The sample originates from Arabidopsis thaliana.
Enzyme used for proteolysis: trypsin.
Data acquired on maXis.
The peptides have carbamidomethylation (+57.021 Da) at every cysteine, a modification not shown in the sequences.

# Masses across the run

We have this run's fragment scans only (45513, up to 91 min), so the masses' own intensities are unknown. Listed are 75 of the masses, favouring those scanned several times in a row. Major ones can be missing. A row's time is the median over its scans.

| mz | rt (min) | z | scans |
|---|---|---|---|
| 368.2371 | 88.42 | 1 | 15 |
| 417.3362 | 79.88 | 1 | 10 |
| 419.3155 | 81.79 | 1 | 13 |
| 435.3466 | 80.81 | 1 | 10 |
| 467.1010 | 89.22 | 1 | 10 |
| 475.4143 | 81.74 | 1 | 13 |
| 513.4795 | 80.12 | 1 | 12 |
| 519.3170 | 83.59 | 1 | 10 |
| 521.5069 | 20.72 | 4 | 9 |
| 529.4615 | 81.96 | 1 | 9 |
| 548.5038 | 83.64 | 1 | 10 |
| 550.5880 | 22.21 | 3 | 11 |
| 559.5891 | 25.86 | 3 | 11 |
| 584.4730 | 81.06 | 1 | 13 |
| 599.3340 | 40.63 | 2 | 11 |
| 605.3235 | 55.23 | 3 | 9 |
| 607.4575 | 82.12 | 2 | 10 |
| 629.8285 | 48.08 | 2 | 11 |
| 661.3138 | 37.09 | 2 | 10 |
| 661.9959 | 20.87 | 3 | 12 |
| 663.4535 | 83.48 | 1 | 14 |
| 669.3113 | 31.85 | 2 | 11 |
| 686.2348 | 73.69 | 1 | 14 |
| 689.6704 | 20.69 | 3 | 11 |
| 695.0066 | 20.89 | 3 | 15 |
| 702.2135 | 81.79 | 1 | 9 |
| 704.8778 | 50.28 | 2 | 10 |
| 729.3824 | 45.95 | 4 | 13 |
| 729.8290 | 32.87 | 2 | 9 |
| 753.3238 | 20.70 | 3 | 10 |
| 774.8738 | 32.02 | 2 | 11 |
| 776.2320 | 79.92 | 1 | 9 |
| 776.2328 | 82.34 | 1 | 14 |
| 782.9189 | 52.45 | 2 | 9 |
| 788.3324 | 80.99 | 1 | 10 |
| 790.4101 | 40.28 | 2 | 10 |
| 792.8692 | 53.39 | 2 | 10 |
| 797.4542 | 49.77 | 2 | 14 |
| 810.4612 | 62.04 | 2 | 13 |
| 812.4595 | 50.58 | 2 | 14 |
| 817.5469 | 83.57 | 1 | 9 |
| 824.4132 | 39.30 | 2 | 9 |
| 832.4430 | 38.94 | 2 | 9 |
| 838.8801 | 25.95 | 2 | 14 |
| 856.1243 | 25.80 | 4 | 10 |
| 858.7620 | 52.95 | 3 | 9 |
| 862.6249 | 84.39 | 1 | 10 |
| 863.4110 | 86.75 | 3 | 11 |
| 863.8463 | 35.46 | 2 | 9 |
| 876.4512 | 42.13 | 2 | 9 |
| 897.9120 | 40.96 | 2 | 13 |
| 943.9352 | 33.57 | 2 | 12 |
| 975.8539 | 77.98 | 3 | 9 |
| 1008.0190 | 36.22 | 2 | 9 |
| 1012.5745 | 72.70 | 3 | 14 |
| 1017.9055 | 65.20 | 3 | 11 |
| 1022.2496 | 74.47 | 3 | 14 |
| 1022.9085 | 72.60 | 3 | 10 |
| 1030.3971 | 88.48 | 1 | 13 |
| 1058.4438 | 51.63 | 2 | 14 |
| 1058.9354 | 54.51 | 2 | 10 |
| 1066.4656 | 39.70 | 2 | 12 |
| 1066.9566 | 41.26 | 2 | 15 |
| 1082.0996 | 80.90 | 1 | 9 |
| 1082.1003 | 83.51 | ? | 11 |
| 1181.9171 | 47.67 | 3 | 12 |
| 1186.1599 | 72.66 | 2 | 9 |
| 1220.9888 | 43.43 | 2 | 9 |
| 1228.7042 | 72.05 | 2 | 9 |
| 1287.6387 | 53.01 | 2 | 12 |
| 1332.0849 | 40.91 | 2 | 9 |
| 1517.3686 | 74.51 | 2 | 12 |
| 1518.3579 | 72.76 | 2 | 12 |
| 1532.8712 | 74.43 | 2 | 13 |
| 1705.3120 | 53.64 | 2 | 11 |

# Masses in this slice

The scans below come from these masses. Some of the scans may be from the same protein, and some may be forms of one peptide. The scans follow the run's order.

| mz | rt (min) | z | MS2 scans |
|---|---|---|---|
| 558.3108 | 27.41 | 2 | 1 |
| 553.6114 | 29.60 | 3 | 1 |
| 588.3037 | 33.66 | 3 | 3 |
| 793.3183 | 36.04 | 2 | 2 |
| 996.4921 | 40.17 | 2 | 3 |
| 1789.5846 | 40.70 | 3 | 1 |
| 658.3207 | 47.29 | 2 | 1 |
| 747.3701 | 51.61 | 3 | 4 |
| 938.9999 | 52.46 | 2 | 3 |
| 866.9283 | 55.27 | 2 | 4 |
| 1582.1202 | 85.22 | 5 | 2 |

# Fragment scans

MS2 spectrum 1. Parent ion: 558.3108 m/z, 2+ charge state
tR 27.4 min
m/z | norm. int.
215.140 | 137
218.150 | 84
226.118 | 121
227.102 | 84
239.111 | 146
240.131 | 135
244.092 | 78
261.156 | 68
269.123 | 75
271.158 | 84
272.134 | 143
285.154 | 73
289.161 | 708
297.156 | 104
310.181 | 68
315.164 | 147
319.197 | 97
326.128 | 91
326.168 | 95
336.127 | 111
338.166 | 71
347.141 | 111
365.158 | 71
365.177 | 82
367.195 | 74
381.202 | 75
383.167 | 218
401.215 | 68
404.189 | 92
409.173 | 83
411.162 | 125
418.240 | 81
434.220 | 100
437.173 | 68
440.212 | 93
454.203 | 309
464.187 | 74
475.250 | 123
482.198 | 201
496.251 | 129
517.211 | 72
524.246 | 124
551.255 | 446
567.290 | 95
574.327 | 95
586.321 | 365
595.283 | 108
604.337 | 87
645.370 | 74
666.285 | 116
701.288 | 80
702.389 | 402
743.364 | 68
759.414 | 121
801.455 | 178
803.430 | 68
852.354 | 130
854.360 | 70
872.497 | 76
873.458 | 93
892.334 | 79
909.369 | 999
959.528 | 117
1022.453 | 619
Matched peaks:
m/z 226.118: b3-H2O
m/z 297.156: b4-H2O
m/z 315.164: b4
m/z 401.215: y4-NH3
m/z 418.240: y4
m/z 645.370: y6
m/z 702.389: y7
m/z 801.455: y8
m/z 872.497: y9
m/z 959.528: y10
Proposed sequence: GVSAVGQVVSGR 90%

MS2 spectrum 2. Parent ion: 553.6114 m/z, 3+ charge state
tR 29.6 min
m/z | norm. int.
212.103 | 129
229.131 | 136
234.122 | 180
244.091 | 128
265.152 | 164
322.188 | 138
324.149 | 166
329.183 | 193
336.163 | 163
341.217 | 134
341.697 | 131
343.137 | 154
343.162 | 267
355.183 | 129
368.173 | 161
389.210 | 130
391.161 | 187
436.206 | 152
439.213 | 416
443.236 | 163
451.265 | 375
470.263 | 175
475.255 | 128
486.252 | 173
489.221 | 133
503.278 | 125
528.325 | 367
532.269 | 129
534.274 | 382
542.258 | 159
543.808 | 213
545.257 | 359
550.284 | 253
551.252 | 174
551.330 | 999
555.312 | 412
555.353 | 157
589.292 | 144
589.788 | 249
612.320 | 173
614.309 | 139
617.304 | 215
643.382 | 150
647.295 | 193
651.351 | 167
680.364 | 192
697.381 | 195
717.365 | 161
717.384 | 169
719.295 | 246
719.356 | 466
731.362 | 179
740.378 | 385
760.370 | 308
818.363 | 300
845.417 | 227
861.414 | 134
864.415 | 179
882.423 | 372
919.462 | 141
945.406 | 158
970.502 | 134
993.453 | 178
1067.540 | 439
Matched peaks:
m/z 322.188: internal-HAL
m/z 368.173: b3
m/z 389.210: b7^2+
m/z 439.213: b4
m/z 486.252: y4-NH3
m/z 503.278: y4
m/z 545.257: y9-H2O^2+
m/z 614.309: y5-H2O
m/z 719.356: y6
m/z 760.370: b7-NH3
m/z 864.415: y7-H2O
m/z 882.423: y7
m/z 993.453: y8-NH3
Proposed sequence: MVHALPQYSEQIDK 90%

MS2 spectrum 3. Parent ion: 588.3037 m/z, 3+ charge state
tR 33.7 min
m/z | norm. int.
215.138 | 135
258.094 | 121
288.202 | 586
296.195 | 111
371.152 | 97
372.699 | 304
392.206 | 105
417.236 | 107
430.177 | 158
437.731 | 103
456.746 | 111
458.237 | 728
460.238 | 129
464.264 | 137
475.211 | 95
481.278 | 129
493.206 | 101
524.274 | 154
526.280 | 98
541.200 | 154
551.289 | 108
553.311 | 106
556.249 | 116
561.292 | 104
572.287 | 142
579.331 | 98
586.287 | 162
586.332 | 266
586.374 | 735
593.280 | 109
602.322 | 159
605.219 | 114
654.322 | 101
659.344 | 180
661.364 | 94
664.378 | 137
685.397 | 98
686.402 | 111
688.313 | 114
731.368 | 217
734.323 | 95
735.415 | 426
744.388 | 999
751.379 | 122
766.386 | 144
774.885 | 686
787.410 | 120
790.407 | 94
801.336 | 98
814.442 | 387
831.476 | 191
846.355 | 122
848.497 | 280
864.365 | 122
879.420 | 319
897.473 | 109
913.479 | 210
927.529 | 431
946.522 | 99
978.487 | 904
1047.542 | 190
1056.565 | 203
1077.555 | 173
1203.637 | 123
Matched peaks:
m/z 215.138: b2
m/z 458.237: y4
m/z 464.264: y8^2+
m/z 586.332: y5
m/z 602.322: y10^2+
m/z 659.344: y11^2+
m/z 685.397: y6
m/z 731.368: y13^2+
m/z 766.386: y14-NH3^2+
m/z 774.885: y14^2+
m/z 814.442: y7
m/z 927.529: y8
m/z 1056.565: y9
m/z 1203.637: y10
Proposed sequence: TLSGSNFEIEVKPADR 99%
Probably co-isolated: VNSHILALPAPDGTVQK (3+, m/z 587.33): b5 551.289, b6 664.378, b7 735.415, y7 744.388, b8 848.497

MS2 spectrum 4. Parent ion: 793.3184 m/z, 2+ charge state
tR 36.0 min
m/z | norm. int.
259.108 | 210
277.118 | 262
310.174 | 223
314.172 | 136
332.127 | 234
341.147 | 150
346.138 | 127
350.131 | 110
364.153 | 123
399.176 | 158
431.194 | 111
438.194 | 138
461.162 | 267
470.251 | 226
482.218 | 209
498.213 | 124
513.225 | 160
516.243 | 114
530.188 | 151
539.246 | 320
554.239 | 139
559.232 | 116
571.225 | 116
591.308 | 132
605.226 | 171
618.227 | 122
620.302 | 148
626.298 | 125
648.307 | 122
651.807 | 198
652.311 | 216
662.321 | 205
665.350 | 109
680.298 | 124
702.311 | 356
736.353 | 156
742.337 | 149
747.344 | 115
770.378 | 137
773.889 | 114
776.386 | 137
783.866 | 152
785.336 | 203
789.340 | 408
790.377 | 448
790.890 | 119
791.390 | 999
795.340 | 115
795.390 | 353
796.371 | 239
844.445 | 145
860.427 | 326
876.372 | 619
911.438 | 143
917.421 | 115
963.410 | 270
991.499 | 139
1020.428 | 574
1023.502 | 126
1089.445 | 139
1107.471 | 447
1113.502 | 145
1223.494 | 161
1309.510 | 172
Matched peaks:
m/z 259.108: b2-H2O
m/z 277.118: b2
m/z 310.174: y2
m/z 346.138: b3-H2O
m/z 364.153: b3
m/z 461.162: b4-H2O
m/z 482.218: y4
m/z 539.246: y5
m/z 554.239: y11^2+
m/z 605.226: b6-H2O
m/z 702.311: y6
m/z 789.340: y7
m/z 876.372: y8
m/z 963.410: y9
m/z 1020.428: y10
m/z 1089.445: y11-H2O
m/z 1107.471: y11
m/z 1309.510: y13
Proposed sequence: [+42.0106]-SFSDSGSSSYGGDYK 99%

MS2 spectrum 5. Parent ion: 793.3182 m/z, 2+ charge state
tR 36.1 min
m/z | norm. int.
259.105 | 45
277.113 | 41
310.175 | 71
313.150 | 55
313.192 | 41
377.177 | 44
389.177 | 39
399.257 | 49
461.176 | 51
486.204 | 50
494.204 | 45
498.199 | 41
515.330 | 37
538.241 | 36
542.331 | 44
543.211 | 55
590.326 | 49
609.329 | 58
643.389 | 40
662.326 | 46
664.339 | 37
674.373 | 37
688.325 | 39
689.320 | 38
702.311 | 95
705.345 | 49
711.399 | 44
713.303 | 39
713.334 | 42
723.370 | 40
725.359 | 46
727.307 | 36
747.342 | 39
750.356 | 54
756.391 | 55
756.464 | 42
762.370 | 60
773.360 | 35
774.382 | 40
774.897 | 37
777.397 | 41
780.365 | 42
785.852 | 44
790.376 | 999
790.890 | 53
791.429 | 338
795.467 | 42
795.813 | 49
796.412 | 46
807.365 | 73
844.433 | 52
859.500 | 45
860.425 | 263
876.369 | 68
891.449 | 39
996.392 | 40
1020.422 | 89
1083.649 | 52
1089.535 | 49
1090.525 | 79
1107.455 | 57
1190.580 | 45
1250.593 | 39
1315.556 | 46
The same precursor as scan 4 and at about the same time. Recurring here: scan 4's b2, y2, y6, y8, y10 and y11.
Matched peaks:
m/z 259.105: b2-H2O
m/z 277.113: b2
m/z 310.175: y2
m/z 702.311: y6
m/z 876.369: y8
m/z 1020.422: y10
m/z 1107.455: y11
Proposed sequence: [+42.0106]-SFSDSGSSSYGGDYK 90%

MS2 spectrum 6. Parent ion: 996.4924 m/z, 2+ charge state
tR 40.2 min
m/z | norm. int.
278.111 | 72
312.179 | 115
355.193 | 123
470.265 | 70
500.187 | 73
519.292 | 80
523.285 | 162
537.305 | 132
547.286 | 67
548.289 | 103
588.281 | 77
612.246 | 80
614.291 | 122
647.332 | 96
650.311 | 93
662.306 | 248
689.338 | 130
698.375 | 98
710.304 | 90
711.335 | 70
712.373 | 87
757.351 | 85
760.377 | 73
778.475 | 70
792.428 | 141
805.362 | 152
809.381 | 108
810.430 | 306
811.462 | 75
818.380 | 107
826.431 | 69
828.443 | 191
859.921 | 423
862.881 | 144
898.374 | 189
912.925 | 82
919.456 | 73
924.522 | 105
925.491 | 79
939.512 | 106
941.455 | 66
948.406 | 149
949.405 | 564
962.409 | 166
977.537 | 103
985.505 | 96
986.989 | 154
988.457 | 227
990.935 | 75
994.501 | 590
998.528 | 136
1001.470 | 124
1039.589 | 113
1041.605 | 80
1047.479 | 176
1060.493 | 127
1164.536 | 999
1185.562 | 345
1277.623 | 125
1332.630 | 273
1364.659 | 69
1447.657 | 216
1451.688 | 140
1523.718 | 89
Matched peaks:
m/z 470.265: b5
m/z 523.285: b6-H2O
m/z 810.430: b9-H2O
m/z 828.443: b9
m/z 859.921: y18^2+
m/z 925.491: b10
m/z 1164.536: y12
m/z 1277.623: y13
m/z 1364.659: y14
m/z 1451.688: y15
Proposed sequence: SSVPVASSLPGIGM[+15.9949]DSMAAAK 50%; else SSVPVASSLPGIGMDSM[+15.9949]AAAK 40%

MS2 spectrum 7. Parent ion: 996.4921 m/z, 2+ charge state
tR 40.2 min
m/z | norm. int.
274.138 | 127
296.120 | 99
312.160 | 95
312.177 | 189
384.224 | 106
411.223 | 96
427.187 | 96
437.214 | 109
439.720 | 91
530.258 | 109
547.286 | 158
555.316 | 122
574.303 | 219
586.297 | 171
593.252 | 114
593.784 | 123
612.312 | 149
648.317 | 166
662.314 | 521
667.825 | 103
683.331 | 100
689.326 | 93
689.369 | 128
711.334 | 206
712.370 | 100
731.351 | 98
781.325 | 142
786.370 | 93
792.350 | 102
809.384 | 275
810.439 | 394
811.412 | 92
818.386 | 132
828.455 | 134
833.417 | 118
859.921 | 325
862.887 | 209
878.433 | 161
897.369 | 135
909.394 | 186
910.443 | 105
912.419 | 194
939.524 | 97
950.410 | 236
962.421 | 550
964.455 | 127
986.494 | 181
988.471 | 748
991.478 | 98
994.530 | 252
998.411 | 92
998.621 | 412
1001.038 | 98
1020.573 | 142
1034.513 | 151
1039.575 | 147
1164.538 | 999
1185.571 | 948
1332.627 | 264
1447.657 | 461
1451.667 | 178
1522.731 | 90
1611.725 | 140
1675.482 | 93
Matched peaks:
m/z 274.138: b3
m/z 810.439: b9-H2O
m/z 811.412: y17^2+
m/z 828.455: b9
m/z 859.921: y18^2+
m/z 897.369: y9
m/z 1164.538: y12
m/z 1451.667: y15
m/z 1522.731: y16
Proposed sequence: SSVPVASSLPGIGM[+15.9949]DSMAAAK 50%; else SSVPVASSLPGIGMDSM[+15.9949]AAAK 40%

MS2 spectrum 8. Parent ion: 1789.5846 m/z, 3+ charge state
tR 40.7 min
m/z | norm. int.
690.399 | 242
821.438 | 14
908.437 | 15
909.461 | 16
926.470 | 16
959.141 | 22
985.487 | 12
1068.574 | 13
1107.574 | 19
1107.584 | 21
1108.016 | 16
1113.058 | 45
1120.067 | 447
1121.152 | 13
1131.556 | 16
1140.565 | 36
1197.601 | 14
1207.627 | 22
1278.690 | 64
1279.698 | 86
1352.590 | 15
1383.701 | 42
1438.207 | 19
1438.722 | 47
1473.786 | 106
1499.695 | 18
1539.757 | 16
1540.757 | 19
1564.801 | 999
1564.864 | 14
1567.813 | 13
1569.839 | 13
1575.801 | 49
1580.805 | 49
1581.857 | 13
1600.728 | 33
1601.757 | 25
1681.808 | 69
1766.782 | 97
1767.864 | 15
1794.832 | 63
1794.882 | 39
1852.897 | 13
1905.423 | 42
Matched peaks: -
Proposed sequence: unassigned

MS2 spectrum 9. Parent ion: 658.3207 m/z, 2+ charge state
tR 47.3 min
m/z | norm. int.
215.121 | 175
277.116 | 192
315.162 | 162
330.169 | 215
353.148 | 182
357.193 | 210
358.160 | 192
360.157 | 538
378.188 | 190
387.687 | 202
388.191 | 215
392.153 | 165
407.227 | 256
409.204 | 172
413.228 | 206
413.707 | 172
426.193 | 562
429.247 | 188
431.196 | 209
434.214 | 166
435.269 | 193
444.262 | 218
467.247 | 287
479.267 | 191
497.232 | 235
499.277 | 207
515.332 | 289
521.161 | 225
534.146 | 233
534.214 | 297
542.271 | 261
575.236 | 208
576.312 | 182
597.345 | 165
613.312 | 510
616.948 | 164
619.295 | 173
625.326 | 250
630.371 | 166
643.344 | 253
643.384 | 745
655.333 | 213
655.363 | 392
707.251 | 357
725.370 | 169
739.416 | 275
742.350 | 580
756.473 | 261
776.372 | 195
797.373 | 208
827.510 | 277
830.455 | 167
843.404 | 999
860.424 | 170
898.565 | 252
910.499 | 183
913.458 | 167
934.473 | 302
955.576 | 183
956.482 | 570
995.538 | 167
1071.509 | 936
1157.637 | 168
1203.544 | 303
Matched peaks:
m/z 360.157: b3
m/z 542.271: y4
m/z 613.312: y5
m/z 742.350: y6
m/z 843.404: y7
m/z 956.482: y8
m/z 1071.509: y9
Proposed sequence: LMDITEAFGYR 99%

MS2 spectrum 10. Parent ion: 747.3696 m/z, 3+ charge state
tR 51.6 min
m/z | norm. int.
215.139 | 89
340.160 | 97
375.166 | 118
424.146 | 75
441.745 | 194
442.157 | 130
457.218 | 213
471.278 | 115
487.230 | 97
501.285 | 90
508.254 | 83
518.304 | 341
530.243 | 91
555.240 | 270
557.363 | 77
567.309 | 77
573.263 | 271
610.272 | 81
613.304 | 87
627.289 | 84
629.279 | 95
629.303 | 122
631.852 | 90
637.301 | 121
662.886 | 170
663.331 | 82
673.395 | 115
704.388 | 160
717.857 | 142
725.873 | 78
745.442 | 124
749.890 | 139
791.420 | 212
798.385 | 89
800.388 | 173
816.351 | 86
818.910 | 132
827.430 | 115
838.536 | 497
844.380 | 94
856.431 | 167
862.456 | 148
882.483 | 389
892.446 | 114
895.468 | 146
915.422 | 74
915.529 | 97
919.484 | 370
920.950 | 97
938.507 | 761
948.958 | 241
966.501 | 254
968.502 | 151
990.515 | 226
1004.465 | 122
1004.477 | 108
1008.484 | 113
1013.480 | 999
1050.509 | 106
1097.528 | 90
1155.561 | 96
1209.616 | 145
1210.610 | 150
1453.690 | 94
Matched peaks:
m/z 215.139: b2
m/z 530.243: b5
m/z 573.263: y5
m/z 800.388: y8
m/z 948.958: y18^2+
m/z 1004.477: y19-H2O^2+
m/z 1008.484: y10
m/z 1013.480: y19^2+
m/z 1155.561: y11
Proposed sequence: TIEGELEEALFHAGAVPDADR 90%

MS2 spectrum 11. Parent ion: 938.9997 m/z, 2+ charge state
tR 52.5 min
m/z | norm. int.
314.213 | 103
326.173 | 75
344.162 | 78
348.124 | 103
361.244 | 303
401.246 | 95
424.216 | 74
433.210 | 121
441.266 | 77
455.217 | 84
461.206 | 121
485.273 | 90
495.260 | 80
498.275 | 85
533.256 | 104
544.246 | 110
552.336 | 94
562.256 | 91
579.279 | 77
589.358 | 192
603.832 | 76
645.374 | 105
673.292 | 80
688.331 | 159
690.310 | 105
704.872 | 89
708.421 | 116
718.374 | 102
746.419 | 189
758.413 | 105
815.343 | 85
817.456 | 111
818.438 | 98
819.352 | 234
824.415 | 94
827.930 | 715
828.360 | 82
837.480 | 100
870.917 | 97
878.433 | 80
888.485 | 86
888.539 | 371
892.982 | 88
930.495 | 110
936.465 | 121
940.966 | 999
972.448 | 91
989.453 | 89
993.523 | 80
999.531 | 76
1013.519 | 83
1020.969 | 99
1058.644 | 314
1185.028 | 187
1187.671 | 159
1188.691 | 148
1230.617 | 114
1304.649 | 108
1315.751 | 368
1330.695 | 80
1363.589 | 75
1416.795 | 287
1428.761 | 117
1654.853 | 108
Matched peaks:
m/z 348.124: b3
m/z 361.244: y3
m/z 433.210: a4
m/z 461.206: b4
m/z 544.246: b5-H2O
m/z 562.256: b5
m/z 589.358: y5
m/z 673.292: b6-NH3
m/z 690.310: b6
m/z 819.352: b7
m/z 888.539: y8
m/z 930.495: p-NH3^2+
m/z 972.448: b9-NH3
m/z 989.453: b9
m/z 1058.644: y10
m/z 1187.671: y11
m/z 1315.751: y12
m/z 1416.795: y13
Proposed sequence: MSEITQEGISLVEVITK 99%

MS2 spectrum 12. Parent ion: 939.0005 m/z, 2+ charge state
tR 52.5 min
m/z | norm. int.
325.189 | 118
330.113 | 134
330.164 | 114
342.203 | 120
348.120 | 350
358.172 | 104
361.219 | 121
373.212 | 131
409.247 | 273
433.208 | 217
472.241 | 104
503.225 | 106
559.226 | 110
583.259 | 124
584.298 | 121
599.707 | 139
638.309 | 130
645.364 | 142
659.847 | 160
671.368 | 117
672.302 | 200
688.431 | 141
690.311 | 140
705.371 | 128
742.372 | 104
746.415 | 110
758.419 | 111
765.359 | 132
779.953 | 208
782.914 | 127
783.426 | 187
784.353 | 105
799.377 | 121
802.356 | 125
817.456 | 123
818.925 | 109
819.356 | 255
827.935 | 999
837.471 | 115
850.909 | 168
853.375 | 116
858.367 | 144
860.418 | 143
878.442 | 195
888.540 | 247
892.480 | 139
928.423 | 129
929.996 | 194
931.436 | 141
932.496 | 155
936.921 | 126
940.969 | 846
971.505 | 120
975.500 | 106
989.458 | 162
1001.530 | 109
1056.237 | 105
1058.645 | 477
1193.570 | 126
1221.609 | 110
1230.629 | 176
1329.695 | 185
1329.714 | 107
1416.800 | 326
The same precursor as scan 11 and at about the same time. Shared peaks include scan 11's b3, b6, b7, b9, y8, y10 and y13.
Matched peaks:
m/z 330.113: b3-H2O
m/z 330.164: internal-SEI
m/z 342.203: internal-LVE
m/z 348.120: b3
m/z 472.241: internal-EITQ
m/z 672.302: b6-H2O
m/z 688.431: y6
m/z 690.311: b6
m/z 819.356: b7
m/z 858.367: b8-H2O
m/z 888.540: y8
m/z 929.996: p-H2O^2+
m/z 989.458: b9
m/z 1058.645: y10
m/z 1416.800: y13
Proposed sequence: MSEITQEGISLVEVITK 90%

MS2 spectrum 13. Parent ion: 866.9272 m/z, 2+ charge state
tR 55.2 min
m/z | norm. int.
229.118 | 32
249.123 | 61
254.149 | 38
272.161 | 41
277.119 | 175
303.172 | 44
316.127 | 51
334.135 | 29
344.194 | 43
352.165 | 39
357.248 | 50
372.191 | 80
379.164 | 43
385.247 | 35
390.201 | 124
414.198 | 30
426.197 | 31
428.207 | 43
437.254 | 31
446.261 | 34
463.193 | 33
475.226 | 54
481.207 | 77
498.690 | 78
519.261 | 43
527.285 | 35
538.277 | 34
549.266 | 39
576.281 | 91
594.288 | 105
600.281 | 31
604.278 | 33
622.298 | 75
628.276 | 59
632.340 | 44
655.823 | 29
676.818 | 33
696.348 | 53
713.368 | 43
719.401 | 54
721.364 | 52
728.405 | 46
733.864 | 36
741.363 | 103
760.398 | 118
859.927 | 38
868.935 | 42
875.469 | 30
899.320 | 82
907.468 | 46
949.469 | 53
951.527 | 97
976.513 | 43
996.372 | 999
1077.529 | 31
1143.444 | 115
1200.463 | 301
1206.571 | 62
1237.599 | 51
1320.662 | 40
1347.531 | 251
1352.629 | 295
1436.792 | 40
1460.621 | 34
Matched peaks:
m/z 229.118: b2
m/z 414.198: b4
m/z 475.226: y5
m/z 527.285: b5
m/z 604.278: y6-H2O
m/z 622.298: y6
m/z 721.364: y7
m/z 949.469: y9
m/z 1077.529: y10
m/z 1206.571: y11
Proposed sequence: DLGQLEQDLVFGDAGR 90%

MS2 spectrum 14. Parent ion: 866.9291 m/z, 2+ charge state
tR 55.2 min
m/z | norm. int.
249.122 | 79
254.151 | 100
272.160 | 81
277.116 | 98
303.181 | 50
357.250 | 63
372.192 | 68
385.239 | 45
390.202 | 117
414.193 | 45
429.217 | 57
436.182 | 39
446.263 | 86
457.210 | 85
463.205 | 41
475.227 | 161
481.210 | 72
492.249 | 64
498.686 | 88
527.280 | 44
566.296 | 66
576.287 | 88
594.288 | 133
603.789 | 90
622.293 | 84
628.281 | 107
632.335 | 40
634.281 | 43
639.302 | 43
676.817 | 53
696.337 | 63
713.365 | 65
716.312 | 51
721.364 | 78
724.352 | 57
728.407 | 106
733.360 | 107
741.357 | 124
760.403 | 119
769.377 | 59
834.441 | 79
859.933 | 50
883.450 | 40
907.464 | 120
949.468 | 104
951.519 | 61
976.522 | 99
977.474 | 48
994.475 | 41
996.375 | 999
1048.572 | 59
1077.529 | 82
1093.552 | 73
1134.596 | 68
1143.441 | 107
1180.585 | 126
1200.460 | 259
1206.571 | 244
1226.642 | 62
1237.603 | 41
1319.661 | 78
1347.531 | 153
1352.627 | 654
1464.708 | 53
Same precursor as scan 13 and at about the same time. Recurring here: scan 13's b4, b5, y5, y6, y7, y9, y10 and y11.
Matched peaks:
m/z 303.181: y3
m/z 414.193: b4
m/z 457.210: y5-H2O
m/z 475.227: y5
m/z 527.280: b5
m/z 603.789: y11^2+
m/z 622.293: y6
m/z 639.302: b6-NH3
m/z 721.364: y7
m/z 724.352: y13^2+
m/z 834.441: y8
m/z 949.468: y9
m/z 994.475: b9-H2O
m/z 1077.529: y10
m/z 1093.552: b10-H2O
m/z 1206.571: y11
m/z 1319.661: y12
Proposed sequence: DLGQLEQDLVFGDAGR 99%

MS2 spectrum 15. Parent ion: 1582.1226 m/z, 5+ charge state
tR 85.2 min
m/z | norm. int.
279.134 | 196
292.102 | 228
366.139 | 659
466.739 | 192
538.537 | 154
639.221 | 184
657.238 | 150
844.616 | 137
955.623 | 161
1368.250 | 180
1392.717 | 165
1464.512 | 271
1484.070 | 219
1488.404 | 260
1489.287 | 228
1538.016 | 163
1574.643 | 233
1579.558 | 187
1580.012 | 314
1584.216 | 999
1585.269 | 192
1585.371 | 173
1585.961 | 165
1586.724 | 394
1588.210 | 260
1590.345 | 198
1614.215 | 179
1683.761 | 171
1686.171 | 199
Matched peaks: -
Proposed sequence: no confident match

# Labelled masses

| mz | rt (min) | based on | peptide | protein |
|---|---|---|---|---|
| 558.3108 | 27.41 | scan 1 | GVSAVGQVVSGR | Pseudouridine synthase I TruA alpha/beta domain-containing protein (A0A654EMB0) |
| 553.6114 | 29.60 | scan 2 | MVHALPQYSEQIDK | SEC1B |
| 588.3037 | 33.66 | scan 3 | TLSGSNFEIEVKPADR | a variant or close relative of RAD23D |
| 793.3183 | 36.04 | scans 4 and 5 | [+42.0106]-SFSDSGSSSYGGDYK | a variant or close relative of SEC1B |
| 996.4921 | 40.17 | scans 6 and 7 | SSVPVASSLPGIGM[+15.9949]DSMAAAK (site uncertain) | Translation initiation factor eIF2B subunit delta (A0A654G655) |
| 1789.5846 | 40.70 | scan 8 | unknown | - |
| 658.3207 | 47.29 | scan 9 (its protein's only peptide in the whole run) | LMDITEAFGYR | YLS7 (or a close relative) (rests on one peptide) |
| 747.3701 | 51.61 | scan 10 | TIEGELEEALFHAGAVPDADR | Pseudouridine synthase I TruA alpha/beta domain-containing protein (A0A654EMB0) |
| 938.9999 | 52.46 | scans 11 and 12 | MSEITQEGISLVEVITK | SEC1B |
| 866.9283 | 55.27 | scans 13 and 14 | DLGQLEQDLVFGDAGR | SEC1B |
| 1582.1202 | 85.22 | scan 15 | unknown | - |

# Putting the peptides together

- Scans 1 and 10: 2 peptides of Pseudouridine synthase I TruA alpha/beta domain-containing protein (At1g20370, A0A654EMB0). These scans cover residues 82-102 and 119-130 of its 549 residues.
- Scans 2, 4, 5, 11, 12, 13 and 14: 4 peptides of Protein transport Sec1b (SEC1B, Q9SZ77) or of its close relatives.